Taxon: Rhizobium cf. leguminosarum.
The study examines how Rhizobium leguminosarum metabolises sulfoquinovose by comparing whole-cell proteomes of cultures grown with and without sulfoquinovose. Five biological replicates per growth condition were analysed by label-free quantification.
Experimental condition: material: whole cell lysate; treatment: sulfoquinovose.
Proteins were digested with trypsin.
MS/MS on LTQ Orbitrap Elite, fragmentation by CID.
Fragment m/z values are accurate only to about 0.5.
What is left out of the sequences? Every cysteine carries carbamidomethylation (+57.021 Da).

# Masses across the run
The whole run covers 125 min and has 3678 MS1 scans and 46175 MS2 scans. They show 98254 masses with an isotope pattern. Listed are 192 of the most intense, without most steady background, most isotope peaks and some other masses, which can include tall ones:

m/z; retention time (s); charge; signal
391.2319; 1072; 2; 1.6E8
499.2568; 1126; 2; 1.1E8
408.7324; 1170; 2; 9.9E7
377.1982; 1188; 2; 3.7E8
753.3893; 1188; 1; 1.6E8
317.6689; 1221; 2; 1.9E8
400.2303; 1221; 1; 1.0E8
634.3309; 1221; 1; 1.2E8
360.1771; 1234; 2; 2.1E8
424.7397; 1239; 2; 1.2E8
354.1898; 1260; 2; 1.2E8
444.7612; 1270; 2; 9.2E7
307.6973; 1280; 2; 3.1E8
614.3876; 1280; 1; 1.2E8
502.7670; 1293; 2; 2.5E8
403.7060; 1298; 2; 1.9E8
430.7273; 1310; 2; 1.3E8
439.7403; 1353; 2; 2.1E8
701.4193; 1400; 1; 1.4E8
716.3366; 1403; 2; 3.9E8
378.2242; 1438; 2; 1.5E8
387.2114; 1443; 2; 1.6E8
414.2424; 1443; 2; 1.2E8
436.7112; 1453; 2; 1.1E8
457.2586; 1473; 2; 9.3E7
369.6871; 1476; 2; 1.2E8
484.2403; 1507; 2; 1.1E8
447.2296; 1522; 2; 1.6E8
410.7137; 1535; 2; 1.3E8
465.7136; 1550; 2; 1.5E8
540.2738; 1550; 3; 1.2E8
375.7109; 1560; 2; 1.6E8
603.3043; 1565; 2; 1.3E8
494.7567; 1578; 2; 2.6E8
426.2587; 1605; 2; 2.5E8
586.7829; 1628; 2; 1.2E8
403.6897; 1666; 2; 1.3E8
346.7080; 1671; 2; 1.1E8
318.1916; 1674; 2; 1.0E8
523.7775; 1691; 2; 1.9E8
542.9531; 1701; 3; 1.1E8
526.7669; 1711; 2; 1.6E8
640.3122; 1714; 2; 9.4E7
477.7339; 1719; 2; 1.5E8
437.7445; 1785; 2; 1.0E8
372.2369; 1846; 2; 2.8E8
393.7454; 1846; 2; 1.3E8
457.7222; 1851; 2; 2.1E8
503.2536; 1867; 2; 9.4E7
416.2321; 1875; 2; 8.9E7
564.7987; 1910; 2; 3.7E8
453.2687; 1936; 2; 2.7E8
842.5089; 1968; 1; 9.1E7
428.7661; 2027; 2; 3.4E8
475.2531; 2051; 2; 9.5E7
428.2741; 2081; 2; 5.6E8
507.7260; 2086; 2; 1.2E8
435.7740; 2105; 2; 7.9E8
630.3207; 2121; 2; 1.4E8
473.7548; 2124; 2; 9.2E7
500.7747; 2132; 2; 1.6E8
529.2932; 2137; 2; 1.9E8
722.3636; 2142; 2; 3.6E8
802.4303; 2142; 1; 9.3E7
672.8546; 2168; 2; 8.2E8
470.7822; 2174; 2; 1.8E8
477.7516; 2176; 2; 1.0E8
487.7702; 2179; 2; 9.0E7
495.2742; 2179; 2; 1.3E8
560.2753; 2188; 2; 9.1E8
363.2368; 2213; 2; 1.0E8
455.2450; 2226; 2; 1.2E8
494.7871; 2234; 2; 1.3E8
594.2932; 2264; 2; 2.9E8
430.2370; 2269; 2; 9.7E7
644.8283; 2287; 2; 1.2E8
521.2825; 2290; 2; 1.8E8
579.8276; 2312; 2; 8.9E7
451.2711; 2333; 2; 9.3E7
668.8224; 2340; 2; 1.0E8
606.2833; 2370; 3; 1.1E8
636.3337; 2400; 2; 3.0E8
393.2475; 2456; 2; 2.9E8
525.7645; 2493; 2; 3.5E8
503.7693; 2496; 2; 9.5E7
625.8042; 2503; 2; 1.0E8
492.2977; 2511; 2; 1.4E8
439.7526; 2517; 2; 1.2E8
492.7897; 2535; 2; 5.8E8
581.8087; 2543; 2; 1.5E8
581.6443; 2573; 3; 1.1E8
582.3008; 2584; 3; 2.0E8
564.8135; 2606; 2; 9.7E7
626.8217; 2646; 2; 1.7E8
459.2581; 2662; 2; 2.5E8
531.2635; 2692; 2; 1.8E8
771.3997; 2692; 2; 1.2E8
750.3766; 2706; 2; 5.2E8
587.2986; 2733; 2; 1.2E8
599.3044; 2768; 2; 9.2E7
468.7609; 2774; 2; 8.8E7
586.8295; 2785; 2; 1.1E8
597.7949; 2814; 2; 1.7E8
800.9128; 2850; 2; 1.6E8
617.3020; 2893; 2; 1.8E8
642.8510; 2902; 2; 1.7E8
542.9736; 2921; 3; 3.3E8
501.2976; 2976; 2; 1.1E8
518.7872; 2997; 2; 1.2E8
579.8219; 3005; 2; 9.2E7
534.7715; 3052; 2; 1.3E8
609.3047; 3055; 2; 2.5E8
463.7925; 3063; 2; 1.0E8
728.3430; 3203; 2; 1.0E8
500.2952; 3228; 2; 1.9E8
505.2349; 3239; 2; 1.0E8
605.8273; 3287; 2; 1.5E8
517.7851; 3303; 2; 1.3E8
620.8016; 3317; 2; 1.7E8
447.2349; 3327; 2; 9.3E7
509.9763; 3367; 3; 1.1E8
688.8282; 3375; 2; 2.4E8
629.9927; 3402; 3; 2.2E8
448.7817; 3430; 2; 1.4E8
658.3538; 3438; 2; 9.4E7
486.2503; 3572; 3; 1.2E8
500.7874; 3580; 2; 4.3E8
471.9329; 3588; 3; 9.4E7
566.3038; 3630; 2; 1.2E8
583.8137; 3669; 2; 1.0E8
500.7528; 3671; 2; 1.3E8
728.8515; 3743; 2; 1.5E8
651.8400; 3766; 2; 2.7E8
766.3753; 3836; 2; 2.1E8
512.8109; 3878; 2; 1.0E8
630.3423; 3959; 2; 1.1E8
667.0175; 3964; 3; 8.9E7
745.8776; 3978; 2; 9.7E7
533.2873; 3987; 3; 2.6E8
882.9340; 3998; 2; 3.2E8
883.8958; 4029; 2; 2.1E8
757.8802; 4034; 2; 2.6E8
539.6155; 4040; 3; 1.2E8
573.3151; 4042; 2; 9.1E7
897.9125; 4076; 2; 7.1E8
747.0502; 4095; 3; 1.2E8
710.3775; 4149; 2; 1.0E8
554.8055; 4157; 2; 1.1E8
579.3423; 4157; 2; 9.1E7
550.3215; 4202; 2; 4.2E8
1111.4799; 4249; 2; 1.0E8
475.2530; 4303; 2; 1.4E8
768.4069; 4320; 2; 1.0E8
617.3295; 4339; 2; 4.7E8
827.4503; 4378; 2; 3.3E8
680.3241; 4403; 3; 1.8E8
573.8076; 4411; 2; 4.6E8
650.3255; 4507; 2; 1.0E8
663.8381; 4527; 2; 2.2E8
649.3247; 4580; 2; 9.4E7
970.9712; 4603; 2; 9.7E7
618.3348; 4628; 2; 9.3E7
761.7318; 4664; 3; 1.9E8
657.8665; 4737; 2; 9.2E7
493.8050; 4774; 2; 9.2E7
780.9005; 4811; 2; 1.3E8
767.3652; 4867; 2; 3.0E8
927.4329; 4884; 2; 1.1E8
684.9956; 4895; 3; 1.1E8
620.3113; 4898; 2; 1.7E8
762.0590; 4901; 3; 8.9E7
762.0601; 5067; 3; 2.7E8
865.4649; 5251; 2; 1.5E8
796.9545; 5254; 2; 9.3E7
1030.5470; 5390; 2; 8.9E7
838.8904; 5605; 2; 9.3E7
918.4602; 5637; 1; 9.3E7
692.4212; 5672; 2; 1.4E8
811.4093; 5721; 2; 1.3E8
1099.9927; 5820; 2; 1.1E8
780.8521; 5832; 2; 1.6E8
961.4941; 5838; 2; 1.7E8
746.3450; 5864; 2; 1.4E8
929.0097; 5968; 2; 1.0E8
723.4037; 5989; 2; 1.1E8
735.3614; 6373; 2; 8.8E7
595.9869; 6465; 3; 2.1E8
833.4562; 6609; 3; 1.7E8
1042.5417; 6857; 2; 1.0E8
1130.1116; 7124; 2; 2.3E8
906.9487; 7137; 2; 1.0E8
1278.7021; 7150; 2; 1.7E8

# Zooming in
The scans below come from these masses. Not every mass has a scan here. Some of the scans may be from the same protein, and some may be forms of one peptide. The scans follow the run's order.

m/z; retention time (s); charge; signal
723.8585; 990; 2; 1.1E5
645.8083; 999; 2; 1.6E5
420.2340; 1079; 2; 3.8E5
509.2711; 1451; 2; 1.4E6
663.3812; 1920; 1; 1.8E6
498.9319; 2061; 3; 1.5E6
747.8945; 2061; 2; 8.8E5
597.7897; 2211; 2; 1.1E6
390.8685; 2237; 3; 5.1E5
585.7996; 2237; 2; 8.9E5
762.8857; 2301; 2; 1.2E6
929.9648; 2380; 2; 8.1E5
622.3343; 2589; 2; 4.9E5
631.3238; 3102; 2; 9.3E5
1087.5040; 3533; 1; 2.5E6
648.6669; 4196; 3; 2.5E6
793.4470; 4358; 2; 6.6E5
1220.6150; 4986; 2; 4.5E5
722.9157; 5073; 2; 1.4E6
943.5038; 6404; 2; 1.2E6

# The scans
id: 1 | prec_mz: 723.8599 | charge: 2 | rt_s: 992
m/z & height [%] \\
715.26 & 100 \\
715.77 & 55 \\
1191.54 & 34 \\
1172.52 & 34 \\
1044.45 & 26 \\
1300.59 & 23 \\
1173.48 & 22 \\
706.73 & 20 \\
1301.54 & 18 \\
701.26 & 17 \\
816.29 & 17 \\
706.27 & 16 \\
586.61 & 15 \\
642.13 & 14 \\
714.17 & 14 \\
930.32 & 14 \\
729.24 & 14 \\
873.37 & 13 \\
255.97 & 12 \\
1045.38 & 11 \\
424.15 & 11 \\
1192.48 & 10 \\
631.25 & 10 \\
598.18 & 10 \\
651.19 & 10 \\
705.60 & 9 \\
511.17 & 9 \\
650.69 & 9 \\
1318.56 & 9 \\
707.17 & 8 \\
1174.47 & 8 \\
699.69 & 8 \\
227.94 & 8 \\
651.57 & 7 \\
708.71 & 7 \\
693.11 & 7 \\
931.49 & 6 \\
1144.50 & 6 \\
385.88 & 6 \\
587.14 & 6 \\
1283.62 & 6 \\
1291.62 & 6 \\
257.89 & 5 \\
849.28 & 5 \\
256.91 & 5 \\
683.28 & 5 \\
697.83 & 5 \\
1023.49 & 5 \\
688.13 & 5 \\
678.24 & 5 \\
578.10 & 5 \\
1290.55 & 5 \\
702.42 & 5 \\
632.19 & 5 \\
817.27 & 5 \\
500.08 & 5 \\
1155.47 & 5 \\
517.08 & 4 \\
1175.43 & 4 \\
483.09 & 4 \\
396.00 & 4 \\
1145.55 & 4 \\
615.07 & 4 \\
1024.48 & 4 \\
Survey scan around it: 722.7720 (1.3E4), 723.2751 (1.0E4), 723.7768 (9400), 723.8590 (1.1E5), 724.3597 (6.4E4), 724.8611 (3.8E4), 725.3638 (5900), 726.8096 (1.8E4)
Labelled peaks:
- 517.08: y4
- 631.25: y6
- 849.28: y8
- 1023.49: y10
- 1191.54: y12
- 1290.55: y13
- 255.97: b2
- 424.15: b4
- 511.17: b5
- 598.18: b6
- 729.24: b7
- 816.29: b8
- 873.37: b9
- 930.32: b10
- 1044.45: b11
- 1172.52: b12
- 1300.59: b13
- 650.69: b13^2+
- 500.08: y4-NH3
- 1155.47: b12-NH3
- 1283.62: b13-NH3
- 483.09: a5
- 1144.50: a12
- 701.26: y7-NH3 or a7
- 715.26: prec-H2O^2+
- 715.77: prec-NH3^2+
- 632.19: y6 isotope
- 817.27: b8 isotope
- 931.49: b10 isotope
- 1024.48: y10 isotope
- 1045.38: b11 isotope
- 1173.48: b12 isotope
- 1192.48: y12 isotope
- 1301.54: b13 isotope
Interpretation: RVPASSMSGGNQQK
Confidence: very high
Source protein: ATP-binding cassette domain-containing protein (GR204_31610, A0A6P0BHU2, Rhizobium leguminosarum)

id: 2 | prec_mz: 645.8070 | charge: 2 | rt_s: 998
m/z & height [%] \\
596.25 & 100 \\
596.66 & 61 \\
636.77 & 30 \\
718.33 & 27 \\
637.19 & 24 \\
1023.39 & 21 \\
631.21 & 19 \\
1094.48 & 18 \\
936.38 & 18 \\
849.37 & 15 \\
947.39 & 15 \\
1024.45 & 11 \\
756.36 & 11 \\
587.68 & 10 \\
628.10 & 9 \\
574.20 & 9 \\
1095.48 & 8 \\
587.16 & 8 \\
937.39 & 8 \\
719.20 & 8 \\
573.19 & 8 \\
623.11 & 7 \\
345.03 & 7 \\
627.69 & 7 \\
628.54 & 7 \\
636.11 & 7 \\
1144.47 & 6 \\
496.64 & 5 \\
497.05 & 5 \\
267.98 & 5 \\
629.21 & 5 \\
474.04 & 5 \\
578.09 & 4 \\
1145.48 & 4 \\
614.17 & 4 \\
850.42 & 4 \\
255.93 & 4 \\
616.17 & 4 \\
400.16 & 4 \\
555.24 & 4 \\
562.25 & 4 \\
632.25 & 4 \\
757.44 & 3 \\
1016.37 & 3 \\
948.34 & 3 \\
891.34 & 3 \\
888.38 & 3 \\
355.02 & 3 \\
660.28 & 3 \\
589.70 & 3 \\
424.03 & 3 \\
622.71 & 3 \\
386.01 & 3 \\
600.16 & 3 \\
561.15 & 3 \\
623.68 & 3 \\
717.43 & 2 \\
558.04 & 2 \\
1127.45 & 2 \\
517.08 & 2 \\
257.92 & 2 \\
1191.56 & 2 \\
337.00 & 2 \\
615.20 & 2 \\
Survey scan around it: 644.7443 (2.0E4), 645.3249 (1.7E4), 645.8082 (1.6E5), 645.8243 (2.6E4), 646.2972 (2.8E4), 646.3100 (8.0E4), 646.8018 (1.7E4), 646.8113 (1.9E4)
Relative to scan 1, the neutral mass is about 156.11 Da lighter. Recurring here: scan 1's y4, y6, y8, y10 and y12. Moved by the same mass: that scan's b4 to 267.98 (b3 here), b5 to 355.02 (b4 here), b7 to 573.19 (b6 here), b8 to 660.28 (b7 here), b11 to 888.38 (b10 here).
Labelled peaks:
- 517.08: y4
- 574.20: y5
- 631.21: y6
- 718.33: y7
- 849.37: y8
- 936.38: y9
- 1023.39: y10
- 1094.48: y11
- 1191.56: y12
- 596.25: y12^2+
- 267.98: b3
- 355.02: b4
- 573.19: b6
- 660.28: b7
- 888.38: b10
- 1016.37: b11
- 1144.47: b12
- 614.17: y6-NH3
- 555.24: b6-H2O
- 756.36: b9-H2O
- 1127.45: b12-NH3
- 636.77: prec-H2O^2+
- 719.20: y7 isotope
- 757.44: b9-H2O isotope
- 850.42: y8 isotope
- 937.39: y9 isotope
- 1024.45: y10 isotope
- 1095.48: y11 isotope
- 1145.48: b12 isotope
Interpretation: VPASSMSGGNQQK
Confidence: very high
Source protein: ATP-binding cassette domain-containing protein (GR204_31610, A0A6P0BHU2, Rhizobium leguminosarum)

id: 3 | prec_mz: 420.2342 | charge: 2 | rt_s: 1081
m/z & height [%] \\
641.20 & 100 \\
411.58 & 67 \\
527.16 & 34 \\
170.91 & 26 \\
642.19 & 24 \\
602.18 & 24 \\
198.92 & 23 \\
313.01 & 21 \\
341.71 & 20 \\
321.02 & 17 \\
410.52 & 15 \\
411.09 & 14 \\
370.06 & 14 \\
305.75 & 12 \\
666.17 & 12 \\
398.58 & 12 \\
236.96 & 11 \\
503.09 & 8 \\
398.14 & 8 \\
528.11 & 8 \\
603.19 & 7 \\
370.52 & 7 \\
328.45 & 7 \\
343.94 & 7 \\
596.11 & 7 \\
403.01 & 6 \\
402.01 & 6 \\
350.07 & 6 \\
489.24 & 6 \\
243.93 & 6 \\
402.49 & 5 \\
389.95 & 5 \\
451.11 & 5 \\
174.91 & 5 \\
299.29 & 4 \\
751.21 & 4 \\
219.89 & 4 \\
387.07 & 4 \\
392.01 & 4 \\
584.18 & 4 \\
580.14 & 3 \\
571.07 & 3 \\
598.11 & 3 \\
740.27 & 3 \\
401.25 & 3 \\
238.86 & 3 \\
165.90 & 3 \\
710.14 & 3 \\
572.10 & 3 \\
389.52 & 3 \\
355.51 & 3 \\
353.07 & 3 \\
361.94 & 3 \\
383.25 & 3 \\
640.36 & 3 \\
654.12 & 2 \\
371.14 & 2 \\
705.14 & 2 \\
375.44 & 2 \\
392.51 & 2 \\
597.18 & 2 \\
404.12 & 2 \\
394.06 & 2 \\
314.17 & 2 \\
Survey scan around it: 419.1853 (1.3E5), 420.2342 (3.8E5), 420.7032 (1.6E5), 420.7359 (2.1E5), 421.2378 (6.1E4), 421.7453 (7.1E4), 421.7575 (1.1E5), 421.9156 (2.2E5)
Labelled peaks:
- 243.93: y2
- 527.16: y5
- 641.20: y6
- 321.02: y6^2+
- 740.27: y7
- 198.92: b2
- 313.01: b3
- 596.11: b6
- 392.01: b4-H2O
- 170.91: a2
- 411.58: prec-H2O^2+
- 528.11: y5 isotope
- 597.18: b6 isotope
- 642.19: y6 isotope
Interpretation: VVNPGEPK
Confidence: high
Source protein: L,D-TPase catalytic domain-containing protein (A4U53_14895, A0A179BWQ8, Rhizobium leguminosarum)

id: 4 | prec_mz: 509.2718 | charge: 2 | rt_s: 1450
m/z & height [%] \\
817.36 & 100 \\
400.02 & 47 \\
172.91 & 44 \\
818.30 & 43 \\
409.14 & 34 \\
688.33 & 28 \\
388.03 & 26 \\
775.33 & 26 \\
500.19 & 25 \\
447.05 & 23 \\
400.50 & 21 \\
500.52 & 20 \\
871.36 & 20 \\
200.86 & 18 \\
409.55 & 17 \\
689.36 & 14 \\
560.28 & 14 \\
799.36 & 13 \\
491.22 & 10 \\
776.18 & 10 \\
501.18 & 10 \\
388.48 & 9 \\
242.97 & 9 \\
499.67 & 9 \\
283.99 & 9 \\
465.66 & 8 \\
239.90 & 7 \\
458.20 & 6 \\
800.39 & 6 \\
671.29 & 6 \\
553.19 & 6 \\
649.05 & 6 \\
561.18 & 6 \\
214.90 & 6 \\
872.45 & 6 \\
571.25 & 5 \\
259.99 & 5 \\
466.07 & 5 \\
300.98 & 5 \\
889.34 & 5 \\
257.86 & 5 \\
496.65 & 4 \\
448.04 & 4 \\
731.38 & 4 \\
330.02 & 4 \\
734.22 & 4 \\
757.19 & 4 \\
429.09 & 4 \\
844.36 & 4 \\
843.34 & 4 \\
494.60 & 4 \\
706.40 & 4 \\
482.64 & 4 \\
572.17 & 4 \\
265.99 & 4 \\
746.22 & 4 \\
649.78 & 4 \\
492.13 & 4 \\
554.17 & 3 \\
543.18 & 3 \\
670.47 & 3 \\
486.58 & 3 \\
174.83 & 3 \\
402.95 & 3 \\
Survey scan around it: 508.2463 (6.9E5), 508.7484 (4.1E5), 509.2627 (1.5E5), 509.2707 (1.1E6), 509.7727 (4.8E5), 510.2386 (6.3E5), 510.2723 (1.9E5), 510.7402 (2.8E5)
Labelled peaks:
- 283.99: y2
- 447.05: y3
- 560.28: y4
- 688.33: y5
- 817.36: y6
- 409.14: y6^2+
- 465.66: y7^2+
- 330.02: b3
- 458.20: b4
- 571.25: b5
- 734.22: b6
- 871.36: b7
- 429.09: y3-H2O
- 671.29: y5-NH3
- 799.36: y6-H2O
- 553.19: b5-H2O
- 172.91: a2
- 843.34: a7
- 500.19: prec-H2O^2+
- 448.04: y3 isotope
- 561.18: y4 isotope
- 689.36: y5 isotope
- 818.30: y6 isotope
- 872.45: b7 isotope
Interpretation: SIEQIYHK
Confidence: very high
Source protein: ATP-binding cassette domain-containing protein (GR204_31610, A0A6P0BHU2, Rhizobium leguminosarum)

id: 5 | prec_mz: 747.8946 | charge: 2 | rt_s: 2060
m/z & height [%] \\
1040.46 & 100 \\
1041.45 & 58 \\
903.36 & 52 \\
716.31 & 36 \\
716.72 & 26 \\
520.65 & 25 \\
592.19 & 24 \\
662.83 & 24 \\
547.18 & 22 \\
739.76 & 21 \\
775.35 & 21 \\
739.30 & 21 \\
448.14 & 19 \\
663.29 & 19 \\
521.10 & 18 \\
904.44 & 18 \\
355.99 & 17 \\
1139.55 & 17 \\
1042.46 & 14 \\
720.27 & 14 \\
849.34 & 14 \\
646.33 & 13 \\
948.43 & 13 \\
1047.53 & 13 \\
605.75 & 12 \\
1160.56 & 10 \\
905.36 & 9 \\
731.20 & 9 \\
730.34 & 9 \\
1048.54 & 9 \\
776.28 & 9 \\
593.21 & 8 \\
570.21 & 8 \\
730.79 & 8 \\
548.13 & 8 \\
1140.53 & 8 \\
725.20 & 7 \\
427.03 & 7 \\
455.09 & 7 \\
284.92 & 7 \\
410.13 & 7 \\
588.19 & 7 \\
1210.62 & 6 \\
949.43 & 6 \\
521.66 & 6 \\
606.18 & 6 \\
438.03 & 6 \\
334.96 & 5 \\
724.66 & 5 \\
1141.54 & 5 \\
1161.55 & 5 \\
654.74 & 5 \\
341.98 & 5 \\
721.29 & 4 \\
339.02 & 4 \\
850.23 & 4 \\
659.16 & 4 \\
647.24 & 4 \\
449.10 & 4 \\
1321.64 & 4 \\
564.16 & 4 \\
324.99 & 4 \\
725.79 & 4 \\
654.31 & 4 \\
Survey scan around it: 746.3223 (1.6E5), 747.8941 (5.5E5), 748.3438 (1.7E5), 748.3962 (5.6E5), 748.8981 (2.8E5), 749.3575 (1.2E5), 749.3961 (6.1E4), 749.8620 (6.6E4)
Labelled peaks:
- 334.96: y2
- 448.14: y3
- 547.18: y4
- 646.33: y5
- 775.35: y6
- 903.36: y7
- 1040.46: y8
- 520.65: y8^2+
- 1139.55: y9
- 570.21: y9^2+
- 1210.62: y10
- 605.75: y10^2+
- 662.83: y11^2+
- 355.99: b4
- 455.09: b5
- 592.19: b6
- 720.27: b7
- 849.34: b8
- 948.43: b9
- 1047.53: b10
- 1160.56: b11
- 339.02: b4-NH3
- 438.03: b5-NH3
- 564.16: a6
- 739.76: prec-NH3^2+
- 449.10: y3 isotope
- 548.13: y4 isotope
- 593.21: b6 isotope
- 647.24: y5 isotope
- 721.29: b7 isotope
- 776.28: y6 isotope
- 850.23: b8 isotope
- 904.44: y7 isotope
- 949.43: b9 isotope
- 1041.45: y8 isotope
- 1048.54: b10 isotope
- 1140.53: y9 isotope
- 1161.55: b11 isotope
Interpretation: GINAVHQEVVLCR
Confidence: very high
Source protein: ATP-binding cassette domain-containing protein (GR204_31610, A0A6P0BHU2, Rhizobium leguminosarum)

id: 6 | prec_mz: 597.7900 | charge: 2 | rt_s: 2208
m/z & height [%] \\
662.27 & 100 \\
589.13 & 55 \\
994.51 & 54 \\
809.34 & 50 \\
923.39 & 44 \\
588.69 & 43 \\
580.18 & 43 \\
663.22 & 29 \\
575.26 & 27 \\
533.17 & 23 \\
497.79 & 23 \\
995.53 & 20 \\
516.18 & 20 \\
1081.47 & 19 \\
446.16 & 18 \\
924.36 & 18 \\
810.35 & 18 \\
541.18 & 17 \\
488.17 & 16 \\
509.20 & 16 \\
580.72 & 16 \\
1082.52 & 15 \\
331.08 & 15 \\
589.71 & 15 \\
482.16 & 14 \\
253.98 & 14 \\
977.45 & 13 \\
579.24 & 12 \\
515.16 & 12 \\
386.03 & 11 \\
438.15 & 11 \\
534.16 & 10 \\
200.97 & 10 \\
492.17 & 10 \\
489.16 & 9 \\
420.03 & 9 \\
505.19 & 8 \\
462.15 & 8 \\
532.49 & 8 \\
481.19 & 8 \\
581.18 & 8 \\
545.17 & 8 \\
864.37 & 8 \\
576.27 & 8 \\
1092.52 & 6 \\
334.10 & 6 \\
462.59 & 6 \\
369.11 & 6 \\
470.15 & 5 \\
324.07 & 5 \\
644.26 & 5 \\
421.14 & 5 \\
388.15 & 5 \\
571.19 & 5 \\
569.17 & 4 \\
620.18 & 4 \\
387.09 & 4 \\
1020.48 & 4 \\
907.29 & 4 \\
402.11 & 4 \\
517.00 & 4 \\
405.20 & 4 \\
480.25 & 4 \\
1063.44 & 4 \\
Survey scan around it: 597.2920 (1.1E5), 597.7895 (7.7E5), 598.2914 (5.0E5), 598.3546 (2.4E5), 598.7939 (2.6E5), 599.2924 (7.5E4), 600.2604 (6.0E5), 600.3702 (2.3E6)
Labelled peaks:
- 331.08: y3
- 446.16: y4
- 575.26: y5
- 662.27: y6
- 809.34: y7
- 405.20: y7^2+
- 923.39: y8
- 462.15: y8^2+
- 994.51: y9
- 497.79: y9^2+
- 1081.47: y10
- 541.18: y10^2+
- 200.97: b2
- 386.03: b4
- 533.17: b5
- 620.18: b6
- 864.37: b8
- 1020.48: b10
- 644.26: y6-H2O
- 1063.44: y10-H2O
- 369.11: b4-NH3
- 515.16: b5-H2O
- 516.18: b5-NH3
- 505.19: a5
- 589.13: prec-H2O^2+
- 517.00: b5-NH3 isotope
- 534.16: b5 isotope
- 576.27: y5 isotope
- 663.22: y6 isotope
- 810.35: y7 isotope
- 924.36: y8 isotope
- 995.53: y9 isotope
- 1082.52: y10 isotope
Interpretation: ISANFSEDGVR
Confidence: very high
Source protein: Multifunctional fusion protein (secDF, A0A7Y2R3V4, Rhizobium laguerreae)

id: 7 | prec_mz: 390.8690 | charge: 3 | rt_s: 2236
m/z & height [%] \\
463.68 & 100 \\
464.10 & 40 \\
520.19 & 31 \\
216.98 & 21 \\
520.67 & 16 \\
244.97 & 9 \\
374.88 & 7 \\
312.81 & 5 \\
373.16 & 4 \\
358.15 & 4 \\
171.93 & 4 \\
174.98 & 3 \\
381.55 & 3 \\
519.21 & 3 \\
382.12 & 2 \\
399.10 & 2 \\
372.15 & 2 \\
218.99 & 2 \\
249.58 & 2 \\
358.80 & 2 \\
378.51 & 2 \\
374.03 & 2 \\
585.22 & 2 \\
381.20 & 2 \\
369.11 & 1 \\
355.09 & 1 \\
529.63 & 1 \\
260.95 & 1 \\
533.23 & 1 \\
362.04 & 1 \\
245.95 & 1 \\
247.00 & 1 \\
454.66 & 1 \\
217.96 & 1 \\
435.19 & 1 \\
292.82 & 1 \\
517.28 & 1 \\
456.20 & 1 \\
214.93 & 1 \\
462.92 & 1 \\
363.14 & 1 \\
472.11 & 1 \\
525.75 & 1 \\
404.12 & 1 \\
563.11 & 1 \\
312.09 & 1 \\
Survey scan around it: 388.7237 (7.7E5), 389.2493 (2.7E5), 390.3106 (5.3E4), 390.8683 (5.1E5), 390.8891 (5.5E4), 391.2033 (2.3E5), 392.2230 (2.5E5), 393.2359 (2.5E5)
Labelled peaks:
- 174.98: y1
- 399.10: y3
- 463.68: y8^2+
- 520.19: y9^2+
- 244.97: b2
- 382.12: y3-NH3
- 216.98: a2
Interpretation: MIGLEEVSHR
Confidence: very high
Source protein: ATP-binding cassette domain-containing protein (GR204_31610, A0A6P0BHU2, Rhizobium leguminosarum)

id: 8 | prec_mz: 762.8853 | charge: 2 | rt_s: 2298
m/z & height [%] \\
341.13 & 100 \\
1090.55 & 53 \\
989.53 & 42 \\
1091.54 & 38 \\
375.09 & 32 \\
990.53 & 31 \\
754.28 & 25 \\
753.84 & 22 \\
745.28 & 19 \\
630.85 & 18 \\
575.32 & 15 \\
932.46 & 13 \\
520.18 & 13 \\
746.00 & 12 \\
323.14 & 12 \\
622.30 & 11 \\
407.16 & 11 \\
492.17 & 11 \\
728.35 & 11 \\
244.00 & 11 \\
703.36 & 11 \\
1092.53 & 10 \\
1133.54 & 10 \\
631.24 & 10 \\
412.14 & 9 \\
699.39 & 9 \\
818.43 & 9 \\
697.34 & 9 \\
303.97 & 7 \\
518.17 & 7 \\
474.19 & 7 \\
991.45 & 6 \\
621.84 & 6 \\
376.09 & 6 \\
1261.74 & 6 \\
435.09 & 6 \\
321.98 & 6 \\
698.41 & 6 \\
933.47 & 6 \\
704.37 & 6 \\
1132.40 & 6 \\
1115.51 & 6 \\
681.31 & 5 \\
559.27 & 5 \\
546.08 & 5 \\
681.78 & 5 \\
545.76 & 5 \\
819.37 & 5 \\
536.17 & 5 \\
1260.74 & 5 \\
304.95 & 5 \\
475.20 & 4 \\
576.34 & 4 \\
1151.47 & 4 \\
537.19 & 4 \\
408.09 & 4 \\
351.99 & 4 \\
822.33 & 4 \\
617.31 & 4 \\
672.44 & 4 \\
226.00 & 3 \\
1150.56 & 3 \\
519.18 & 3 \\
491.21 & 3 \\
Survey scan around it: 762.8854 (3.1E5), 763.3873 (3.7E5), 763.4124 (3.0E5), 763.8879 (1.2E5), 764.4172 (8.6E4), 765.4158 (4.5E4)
Labelled peaks:
- 375.09: y3
- 474.19: y4
- 575.32: y5
- 703.36: y6
- 818.43: y7
- 932.46: y8
- 989.53: y9
- 1090.55: y10
- 545.76: y10^2+
- 1260.74: y12
- 630.85: y12^2+
- 681.31: y13^2+
- 321.98: b3
- 435.09: b4
- 536.17: b5
- 822.33: b8
- 1150.56: b11
- 518.17: b5-H2O
- 1133.54: b11-NH3
- 407.16: a4
- 753.84: prec-H2O^2+
- 376.09: y3 isotope
- 576.34: y5 isotope
- 704.37: y6 isotope
- 819.37: y7 isotope
- 990.53: y9 isotope
- 1091.54: y10 isotope
Interpretation: YTGLTGNDQTVTVR
Confidence: very high
Source protein: Multifunctional fusion protein (secDF, A0A7Y2R3V4, Rhizobium laguerreae)

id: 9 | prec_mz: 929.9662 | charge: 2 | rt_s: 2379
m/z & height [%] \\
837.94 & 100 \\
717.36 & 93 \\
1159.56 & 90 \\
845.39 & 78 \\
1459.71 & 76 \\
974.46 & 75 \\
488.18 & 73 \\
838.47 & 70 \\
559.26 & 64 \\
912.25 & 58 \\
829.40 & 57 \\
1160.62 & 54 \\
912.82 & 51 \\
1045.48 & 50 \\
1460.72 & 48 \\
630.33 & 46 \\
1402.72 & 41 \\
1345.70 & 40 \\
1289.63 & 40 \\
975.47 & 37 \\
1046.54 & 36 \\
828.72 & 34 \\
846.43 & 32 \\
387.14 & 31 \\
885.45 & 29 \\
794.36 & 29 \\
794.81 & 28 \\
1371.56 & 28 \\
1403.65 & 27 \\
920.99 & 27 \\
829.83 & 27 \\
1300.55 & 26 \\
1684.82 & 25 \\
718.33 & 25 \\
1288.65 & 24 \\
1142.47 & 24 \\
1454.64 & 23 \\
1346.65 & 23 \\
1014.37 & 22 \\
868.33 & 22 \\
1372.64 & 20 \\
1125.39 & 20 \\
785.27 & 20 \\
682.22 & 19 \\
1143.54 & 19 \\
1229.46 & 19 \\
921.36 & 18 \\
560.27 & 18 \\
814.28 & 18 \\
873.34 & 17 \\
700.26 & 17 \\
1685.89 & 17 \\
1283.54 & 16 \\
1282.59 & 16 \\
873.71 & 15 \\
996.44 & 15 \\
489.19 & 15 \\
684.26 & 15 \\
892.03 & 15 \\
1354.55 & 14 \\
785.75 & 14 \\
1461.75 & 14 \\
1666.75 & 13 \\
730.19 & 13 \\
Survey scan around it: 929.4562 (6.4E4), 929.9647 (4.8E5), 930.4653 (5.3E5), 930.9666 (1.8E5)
Labelled peaks:
- 387.14: y3
- 488.18: y4
- 559.26: y5
- 630.33: y6
- 717.36: y7
- 845.39: y8
- 974.46: y9
- 1045.48: y10
- 1159.56: y11
- 1288.65: y12
- 1345.70: y13
- 1402.72: y14
- 1459.71: y15
- 794.36: y16^2+
- 837.94: y17^2+
- 873.34: y18^2+
- 700.26: b8
- 814.28: b9
- 885.45: b10
- 1014.37: b11
- 1142.47: b12
- 1229.46: b13
- 1300.55: b14
- 1371.56: b15
- 1684.82: b18
- 682.22: b8-H2O
- 868.33: b10-NH3
- 996.44: b11-H2O
- 1125.39: b12-NH3
- 1282.59: b14-H2O
- 1283.54: b14-NH3
- 1354.55: b15-NH3
- 1454.64: b16-H2O
- 1666.75: b18-H2O
- 920.99: prec-H2O^2+
- 489.19: y4 isotope
- 560.27: y5 isotope
- 718.33: y7 isotope
- 846.43: y8 isotope
- 975.47: y9 isotope
- 1046.54: y10 isotope
- 1143.54: b12 isotope
- 1160.62: y11 isotope
- 1346.65: y13 isotope
- 1372.64: b15 isotope
- 1403.65: y14 isotope
- 1460.72: y15 isotope
- 1685.89: b18 isotope
Interpretation: IASQGGGENAEQSAATLVR
Confidence: very high
Source protein: Multifunctional fusion protein (secDF, A0A7Y2R3V4, Rhizobium laguerreae)

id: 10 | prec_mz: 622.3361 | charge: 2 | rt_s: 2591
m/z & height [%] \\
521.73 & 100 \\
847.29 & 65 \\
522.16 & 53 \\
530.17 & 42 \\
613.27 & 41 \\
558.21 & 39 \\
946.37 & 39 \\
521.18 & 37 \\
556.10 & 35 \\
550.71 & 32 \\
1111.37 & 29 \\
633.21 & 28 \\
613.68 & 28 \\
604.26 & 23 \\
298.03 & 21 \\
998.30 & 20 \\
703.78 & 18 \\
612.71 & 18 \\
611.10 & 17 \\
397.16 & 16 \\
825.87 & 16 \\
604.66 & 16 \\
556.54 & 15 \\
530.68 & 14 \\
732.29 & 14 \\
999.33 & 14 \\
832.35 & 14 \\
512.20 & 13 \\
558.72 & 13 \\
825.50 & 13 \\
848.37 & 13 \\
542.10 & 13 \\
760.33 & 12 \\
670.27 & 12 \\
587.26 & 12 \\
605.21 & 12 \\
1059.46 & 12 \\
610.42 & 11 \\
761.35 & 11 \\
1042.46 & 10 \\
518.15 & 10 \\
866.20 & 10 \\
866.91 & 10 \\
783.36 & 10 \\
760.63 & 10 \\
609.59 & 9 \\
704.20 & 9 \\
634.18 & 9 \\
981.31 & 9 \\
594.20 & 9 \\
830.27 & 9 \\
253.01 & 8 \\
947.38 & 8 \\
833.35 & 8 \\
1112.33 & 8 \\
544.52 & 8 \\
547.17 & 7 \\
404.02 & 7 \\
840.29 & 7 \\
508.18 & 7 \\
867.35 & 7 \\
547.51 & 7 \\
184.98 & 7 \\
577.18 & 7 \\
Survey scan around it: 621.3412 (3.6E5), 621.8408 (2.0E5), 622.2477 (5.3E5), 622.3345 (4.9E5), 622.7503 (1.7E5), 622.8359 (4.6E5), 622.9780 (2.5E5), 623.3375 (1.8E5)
Labelled peaks:
- 404.02: y3
- 518.15: y4
- 633.21: y5
- 732.29: y6
- 847.29: y7
- 946.37: y8
- 1059.46: y9
- 530.17: y9^2+
- 184.98: b2
- 298.03: b3
- 397.16: b4
- 512.20: b5
- 840.29: b8
- 830.27: y7-NH3
- 1042.46: y9-NH3
- 521.18: y9-H2O^2+
- 613.27: prec-H2O^2+
- 634.18: y5 isotope
- 848.37: y7 isotope
- 947.38: y8 isotope
Interpretation: AILVDVDNTQR
Confidence: very high
Source protein: FecR protein domain-containing protein (HLI17_27180, A0A7Y2R9N1, Rhizobium laguerreae)

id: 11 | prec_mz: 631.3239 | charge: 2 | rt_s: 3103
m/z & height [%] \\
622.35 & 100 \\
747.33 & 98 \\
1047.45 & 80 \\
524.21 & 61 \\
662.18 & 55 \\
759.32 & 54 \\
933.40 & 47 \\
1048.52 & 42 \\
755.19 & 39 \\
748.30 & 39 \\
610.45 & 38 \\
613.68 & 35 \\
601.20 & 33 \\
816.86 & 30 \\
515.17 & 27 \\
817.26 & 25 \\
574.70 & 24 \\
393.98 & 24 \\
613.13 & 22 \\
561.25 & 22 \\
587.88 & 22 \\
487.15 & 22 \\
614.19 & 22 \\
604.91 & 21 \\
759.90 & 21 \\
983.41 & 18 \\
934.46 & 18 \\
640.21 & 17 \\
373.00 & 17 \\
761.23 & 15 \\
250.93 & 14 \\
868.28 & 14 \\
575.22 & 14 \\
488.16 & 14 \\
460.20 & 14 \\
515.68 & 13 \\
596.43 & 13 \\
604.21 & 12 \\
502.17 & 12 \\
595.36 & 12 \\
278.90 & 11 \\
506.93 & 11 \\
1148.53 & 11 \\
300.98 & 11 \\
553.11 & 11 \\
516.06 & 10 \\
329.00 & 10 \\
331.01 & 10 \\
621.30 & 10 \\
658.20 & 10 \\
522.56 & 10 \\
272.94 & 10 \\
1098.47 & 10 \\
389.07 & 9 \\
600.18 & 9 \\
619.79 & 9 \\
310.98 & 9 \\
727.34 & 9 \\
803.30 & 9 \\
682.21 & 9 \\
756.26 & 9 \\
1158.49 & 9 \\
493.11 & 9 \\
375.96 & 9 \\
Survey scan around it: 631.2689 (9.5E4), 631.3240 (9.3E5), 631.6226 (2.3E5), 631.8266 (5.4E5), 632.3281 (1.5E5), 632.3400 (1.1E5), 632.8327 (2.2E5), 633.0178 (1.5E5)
Labelled peaks:
- 460.20: y4
- 561.25: y5
- 747.33: y7
- 933.40: y8
- 1047.45: y9
- 524.21: y9^2+
- 1148.53: y10
- 574.70: y10^2+
- 329.00: b3
- 515.17: b4
- 613.13: b5-NH3
- 1098.47: b10-NH3
- 487.15: a4
- 622.35: prec-H2O^2+
- 748.30: y7 isotope
- 934.46: y8 isotope
- 1048.52: y9 isotope
Interpretation: LTNWDATELAK
Confidence: very high
Source protein: L,D-TPase catalytic domain-containing protein (A4U53_14895, A0A179BWQ8, Rhizobium leguminosarum)

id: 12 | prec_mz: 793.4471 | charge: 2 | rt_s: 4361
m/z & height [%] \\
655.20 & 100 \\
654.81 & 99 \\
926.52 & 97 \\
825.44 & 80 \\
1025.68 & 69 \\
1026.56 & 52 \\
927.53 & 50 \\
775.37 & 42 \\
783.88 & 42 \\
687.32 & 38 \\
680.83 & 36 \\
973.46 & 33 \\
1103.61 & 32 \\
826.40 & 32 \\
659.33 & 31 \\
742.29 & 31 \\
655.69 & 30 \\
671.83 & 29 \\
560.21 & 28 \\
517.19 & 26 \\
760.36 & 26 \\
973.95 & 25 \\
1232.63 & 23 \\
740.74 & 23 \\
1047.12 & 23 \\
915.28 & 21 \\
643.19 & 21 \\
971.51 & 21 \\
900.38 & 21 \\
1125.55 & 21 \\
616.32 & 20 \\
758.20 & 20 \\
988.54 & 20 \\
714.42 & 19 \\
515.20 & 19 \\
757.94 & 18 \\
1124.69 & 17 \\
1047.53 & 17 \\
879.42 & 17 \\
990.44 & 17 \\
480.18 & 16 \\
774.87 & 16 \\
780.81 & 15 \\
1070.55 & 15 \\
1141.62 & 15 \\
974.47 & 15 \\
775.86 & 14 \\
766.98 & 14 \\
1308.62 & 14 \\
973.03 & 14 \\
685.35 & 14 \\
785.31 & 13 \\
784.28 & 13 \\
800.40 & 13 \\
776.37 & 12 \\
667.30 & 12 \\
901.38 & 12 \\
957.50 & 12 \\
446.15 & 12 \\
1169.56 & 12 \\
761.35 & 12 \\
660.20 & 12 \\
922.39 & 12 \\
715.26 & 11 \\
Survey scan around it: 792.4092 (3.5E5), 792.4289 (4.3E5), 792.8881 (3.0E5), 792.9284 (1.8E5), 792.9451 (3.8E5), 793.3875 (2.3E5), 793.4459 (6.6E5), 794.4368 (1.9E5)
Labelled peaks:
- 825.44: y8
- 926.52: y9
- 1025.68: y10
- 1124.69: y11
- 560.21: b6
- 659.33: b7
- 760.36: b8
- 1169.56: b12
- 957.50: a10
- 1141.62: a12
- 783.88: prec-H2O^2+
- 660.20: b7 isotope
- 761.35: b8 isotope
- 826.40: y8 isotope
- 927.53: y9 isotope
- 1026.56: y10 isotope
Interpretation: AGGFQVVTPQAIAAVR selected as M+1
Confidence: moderate
Source protein: FecR protein domain-containing protein (HLI17_27180, A0A7Y2R9N1, Rhizobium laguerreae), if the peptide is right

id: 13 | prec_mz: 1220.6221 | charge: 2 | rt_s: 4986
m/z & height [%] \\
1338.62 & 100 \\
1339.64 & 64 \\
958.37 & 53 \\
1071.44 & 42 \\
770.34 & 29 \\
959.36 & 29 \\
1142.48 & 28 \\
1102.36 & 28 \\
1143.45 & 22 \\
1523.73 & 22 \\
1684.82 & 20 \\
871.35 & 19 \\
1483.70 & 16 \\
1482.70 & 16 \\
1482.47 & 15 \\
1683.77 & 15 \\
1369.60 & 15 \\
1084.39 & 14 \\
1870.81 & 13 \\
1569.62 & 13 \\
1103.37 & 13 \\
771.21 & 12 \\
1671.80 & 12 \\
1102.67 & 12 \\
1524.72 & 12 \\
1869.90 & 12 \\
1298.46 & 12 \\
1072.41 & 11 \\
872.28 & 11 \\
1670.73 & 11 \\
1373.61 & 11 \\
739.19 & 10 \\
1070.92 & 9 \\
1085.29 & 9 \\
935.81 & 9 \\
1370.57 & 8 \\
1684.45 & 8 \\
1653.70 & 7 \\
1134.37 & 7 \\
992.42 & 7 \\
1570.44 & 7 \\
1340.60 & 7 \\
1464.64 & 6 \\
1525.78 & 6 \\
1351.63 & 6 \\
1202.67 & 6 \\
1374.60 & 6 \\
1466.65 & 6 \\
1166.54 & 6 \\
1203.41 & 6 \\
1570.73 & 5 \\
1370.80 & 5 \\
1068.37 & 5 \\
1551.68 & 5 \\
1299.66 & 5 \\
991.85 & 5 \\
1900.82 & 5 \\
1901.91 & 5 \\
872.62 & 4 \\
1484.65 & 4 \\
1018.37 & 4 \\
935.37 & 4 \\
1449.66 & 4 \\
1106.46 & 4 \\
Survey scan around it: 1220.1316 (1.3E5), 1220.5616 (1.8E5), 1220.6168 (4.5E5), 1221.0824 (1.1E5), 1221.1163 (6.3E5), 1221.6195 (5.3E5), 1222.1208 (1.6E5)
Labelled peaks:
- 770.34: y7
- 871.35: y8
- 958.37: y9
- 1071.44: y10
- 1142.48: y11
- 1338.62: y13
- 1466.65: y14
- 1523.73: y15
- 1683.77: y16
- 1869.90: y17
- 935.37: y17^2+
- 991.85: y18^2+
- 1134.37: y21^2+
- 1102.36: b10
- 1298.46: b12
- 1369.60: b13
- 1482.70: b14
- 1569.62: b15
- 1670.73: b16
- 1449.66: y14-NH3
- 739.19: b7-H2O
- 1084.39: b10-H2O
- 1351.63: b13-H2O
- 1464.64: b14-H2O
- 1551.68: b15-H2O
- 1653.70: b16-NH3
- 771.21: y7 isotope
- 872.28: y8 isotope
- 959.36: y9 isotope
- 1072.41: y10 isotope
- 1143.45: y11 isotope
- 1299.66: b12 isotope
- 1339.64: y13 isotope
- 1370.57: b13 isotope
- 1483.70: b14 isotope
- 1524.72: y15 isotope
- 1570.44: b15 isotope
- 1671.80: b16 isotope
- 1870.81: y17 isotope
Interpretation: TAGEVLWCGQPVALSTPNEAIAR
Confidence: very high
Source protein: ATP-binding cassette domain-containing protein (GR204_31610, A0A6P0BHU2, Rhizobium leguminosarum)

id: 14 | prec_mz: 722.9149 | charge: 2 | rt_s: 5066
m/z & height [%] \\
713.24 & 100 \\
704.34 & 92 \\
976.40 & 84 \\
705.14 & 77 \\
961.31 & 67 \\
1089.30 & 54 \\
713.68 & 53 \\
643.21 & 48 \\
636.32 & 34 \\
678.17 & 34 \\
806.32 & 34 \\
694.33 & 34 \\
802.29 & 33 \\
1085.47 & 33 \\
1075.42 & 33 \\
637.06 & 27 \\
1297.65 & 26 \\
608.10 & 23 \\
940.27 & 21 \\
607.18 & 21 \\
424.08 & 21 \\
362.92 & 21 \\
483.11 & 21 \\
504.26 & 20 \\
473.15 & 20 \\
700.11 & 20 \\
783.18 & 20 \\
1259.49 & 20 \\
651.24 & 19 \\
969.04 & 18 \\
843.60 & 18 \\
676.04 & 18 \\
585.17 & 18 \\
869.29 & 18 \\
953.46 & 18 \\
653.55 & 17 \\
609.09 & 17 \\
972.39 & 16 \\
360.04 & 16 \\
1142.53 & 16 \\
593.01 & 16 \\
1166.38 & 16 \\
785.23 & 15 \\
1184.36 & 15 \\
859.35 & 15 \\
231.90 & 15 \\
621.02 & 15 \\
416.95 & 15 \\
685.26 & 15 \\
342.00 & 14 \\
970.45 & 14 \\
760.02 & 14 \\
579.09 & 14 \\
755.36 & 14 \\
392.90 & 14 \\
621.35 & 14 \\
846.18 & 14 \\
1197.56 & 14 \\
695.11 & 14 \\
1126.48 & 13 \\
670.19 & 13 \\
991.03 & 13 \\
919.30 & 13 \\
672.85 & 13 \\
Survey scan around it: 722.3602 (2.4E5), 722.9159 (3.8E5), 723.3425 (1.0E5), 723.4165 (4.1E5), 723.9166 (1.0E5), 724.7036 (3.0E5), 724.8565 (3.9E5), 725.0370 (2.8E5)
Labelled peaks:
- 231.90: y2
- 360.04: y4
- 473.15: y5
- 643.21: y7
- 806.32: y8
- 919.30: y9
- 976.40: y10
- 1075.42: y11
- 802.29: b8
- 859.35: b9
- 972.39: b10
- 1085.47: b11
- 1142.53: b12
- 785.23: b8-NH3
- 342.00: y4-H2O or a4
- 713.68: prec-H2O^2+
Interpretation: AGQIVGLYGLIGAGR
Confidence: very high
Source protein: ATP-binding cassette domain-containing protein (GR204_31610, A0A6P0BHU2, Rhizobium leguminosarum)

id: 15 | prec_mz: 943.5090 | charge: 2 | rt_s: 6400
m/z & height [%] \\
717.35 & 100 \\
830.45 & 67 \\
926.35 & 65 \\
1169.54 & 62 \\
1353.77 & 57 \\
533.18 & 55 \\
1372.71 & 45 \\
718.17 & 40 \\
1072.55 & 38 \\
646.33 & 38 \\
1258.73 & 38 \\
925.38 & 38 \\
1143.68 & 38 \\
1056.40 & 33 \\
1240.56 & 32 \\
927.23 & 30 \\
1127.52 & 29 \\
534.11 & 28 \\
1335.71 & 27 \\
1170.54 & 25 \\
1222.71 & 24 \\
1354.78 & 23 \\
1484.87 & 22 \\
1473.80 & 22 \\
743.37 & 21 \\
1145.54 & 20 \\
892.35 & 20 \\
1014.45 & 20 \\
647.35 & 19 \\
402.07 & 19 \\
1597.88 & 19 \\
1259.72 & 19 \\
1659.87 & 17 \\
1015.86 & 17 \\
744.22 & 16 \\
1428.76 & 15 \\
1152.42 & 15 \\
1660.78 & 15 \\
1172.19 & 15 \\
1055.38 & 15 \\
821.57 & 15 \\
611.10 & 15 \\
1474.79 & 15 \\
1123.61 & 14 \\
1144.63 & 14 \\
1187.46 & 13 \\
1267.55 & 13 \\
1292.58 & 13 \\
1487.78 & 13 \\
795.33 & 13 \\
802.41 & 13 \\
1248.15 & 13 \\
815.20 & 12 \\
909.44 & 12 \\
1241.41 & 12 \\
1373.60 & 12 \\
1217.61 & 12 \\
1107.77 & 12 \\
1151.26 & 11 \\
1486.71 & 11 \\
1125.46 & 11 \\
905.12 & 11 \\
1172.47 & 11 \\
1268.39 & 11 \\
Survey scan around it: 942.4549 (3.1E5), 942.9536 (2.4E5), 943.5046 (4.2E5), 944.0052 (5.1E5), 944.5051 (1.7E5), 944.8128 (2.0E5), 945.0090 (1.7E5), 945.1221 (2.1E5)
Labelled peaks:
- 402.07: y3
- 533.18: y4
- 646.33: y5
- 717.35: y6
- 830.45: y7
- 1072.55: y9
- 1143.68: y10
- 1258.73: y11
- 1372.71: y12
- 1473.80: y13
- 1659.87: y15
- 743.37: b7
- 1056.40: b10
- 1169.54: b11
- 1240.56: b12
- 1353.77: b13
- 1484.87: b14
- 1597.88: b15
- 925.38: b9-H2O
- 926.35: b9-NH3
- 1335.71: b13-H2O
- 647.35: y5 isotope
- 718.17: y6 isotope
- 927.23: b9-NH3 isotope
- 1144.63: y10 isotope
- 1170.54: b11 isotope
- 1241.41: b12 isotope
- 1259.72: y11 isotope
- 1354.78: b13 isotope
- 1373.60: y12 isotope
- 1474.79: y13 isotope
- 1660.78: y15 isotope
Interpretation: LIGETNDAELIALMINR
Confidence: very high
Source protein: ATP-binding cassette domain-containing protein (GR204_31610, A0A6P0BHU2, Rhizobium leguminosarum)

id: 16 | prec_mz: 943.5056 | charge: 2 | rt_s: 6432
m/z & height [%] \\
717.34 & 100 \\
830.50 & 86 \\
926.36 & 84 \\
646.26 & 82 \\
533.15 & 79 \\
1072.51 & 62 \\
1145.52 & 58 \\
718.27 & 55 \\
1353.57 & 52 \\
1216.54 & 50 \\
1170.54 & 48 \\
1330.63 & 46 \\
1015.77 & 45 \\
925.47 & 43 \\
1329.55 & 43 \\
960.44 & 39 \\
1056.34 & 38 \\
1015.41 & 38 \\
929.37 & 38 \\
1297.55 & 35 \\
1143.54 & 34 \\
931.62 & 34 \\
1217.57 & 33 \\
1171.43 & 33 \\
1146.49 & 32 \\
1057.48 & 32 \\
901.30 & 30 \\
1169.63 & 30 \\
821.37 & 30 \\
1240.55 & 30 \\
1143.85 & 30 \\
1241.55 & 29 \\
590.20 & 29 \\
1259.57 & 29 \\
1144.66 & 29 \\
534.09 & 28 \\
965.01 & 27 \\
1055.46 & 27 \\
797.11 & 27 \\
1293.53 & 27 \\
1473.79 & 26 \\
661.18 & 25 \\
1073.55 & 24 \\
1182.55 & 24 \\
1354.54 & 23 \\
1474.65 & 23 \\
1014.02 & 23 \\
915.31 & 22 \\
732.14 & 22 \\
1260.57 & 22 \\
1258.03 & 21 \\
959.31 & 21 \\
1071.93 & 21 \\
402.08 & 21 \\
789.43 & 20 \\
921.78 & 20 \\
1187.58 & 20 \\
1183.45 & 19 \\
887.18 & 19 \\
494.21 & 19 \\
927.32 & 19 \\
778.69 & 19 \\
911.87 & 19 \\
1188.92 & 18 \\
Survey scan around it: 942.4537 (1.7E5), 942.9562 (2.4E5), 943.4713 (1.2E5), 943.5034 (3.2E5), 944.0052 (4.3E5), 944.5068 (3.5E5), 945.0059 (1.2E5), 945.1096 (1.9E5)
The same precursor as scan 15. Shared peaks include that scan's b13, y3, y4, y5, y6, y9, y10 and y13.
Labelled peaks:
- 402.08: y3
- 533.15: y4
- 646.26: y5
- 717.34: y6
- 1072.51: y9
- 1143.54: y10
- 1473.79: y13
- 1056.34: b10
- 1169.63: b11
- 1240.55: b12
- 1353.57: b13
- 1055.46: y9-NH3
- 915.31: a9
- 830.50: y7 or y15^2+
- 534.09: y4 isotope
- 718.27: y6 isotope
- 1057.48: b10 isotope
- 1073.55: y9 isotope
- 1354.54: b13 isotope
- 1474.65: y13 isotope
Interpretation: LIGETNDAELIALMINR
Confidence: very high
Source protein: ATP-binding cassette domain-containing protein (GR204_31610, A0A6P0BHU2, Rhizobium leguminosarum)

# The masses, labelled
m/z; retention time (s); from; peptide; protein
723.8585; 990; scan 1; RVPASSMSGGNQQK; ATP-binding cassette domain-containing protein (A0A6P0BHU2)
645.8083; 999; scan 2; VPASSMSGGNQQK; ATP-binding cassette domain-containing protein (A0A6P0BHU2)
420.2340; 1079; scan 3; VVNPGEPK; L,D-TPase catalytic domain-containing protein (A0A179BWQ8)
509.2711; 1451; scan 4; SIEQIYHK; ATP-binding cassette domain-containing protein (A0A6P0BHU2)
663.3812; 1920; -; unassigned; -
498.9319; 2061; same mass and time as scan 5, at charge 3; GINAVHQEVVLCR; ATP-binding cassette domain-containing protein (A0A6P0BHU2)
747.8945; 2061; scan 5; GINAVHQEVVLCR; ATP-binding cassette domain-containing protein (A0A6P0BHU2)
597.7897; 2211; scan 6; ISANFSEDGVR; secDF
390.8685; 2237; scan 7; MIGLEEVSHR; ATP-binding cassette domain-containing protein (A0A6P0BHU2)
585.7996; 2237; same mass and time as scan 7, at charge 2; MIGLEEVSHR; ATP-binding cassette domain-containing protein (A0A6P0BHU2)
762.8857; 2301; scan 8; YTGLTGNDQTVTVR; secDF
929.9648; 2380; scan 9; IASQGGGENAEQSAATLVR; secDF
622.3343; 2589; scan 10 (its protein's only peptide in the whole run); AILVDVDNTQR; FecR protein domain-containing protein (A0A7Y2R9N1) (rests on one peptide)
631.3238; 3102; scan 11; LTNWDATELAK; L,D-TPase catalytic domain-containing protein (A0A179BWQ8)
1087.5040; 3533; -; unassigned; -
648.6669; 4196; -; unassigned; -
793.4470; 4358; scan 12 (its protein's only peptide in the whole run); AGGFQVVTPQAIAAVR selected as M+1 (uncertain); FecR protein domain-containing protein (A0A7Y2R9N1), if the peptide is right (rests on one peptide)
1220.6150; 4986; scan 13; TAGEVLWCGQPVALSTPNEAIAR; ATP-binding cassette domain-containing protein (A0A6P0BHU2)
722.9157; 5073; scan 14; AGQIVGLYGLIGAGR; ATP-binding cassette domain-containing protein (A0A6P0BHU2)
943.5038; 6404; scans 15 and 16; LIGETNDAELIALMINR; ATP-binding cassette domain-containing protein (A0A6P0BHU2)

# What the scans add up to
- Scans 1, 2, 4, 5, 7, 13, 14, 15 and 16: 8 peptides of ATP-binding cassette domain-containing protein (GR204_31610, A0A6P0BHU2, Rhizobium leguminosarum). These scans cover residues 1-10, 82-117, 248-272, 301-315 and 413-426 of its 517 residues.
- Scans 3 and 11: 2 peptides of L,D-TPase catalytic domain-containing protein (A4U53_14895, A0A179BWQ8, Rhizobium leguminosarum). These scans cover residues 320-327 and 444-454 of its 466 residues.
- Scans 6, 8 and 9: 3 peptides of Multifunctional fusion protein (secDF, A0A7Y2R3V4, Rhizobium laguerreae). These scans cover residues 89-102, 323-333 and 623-641 of its 846 residues.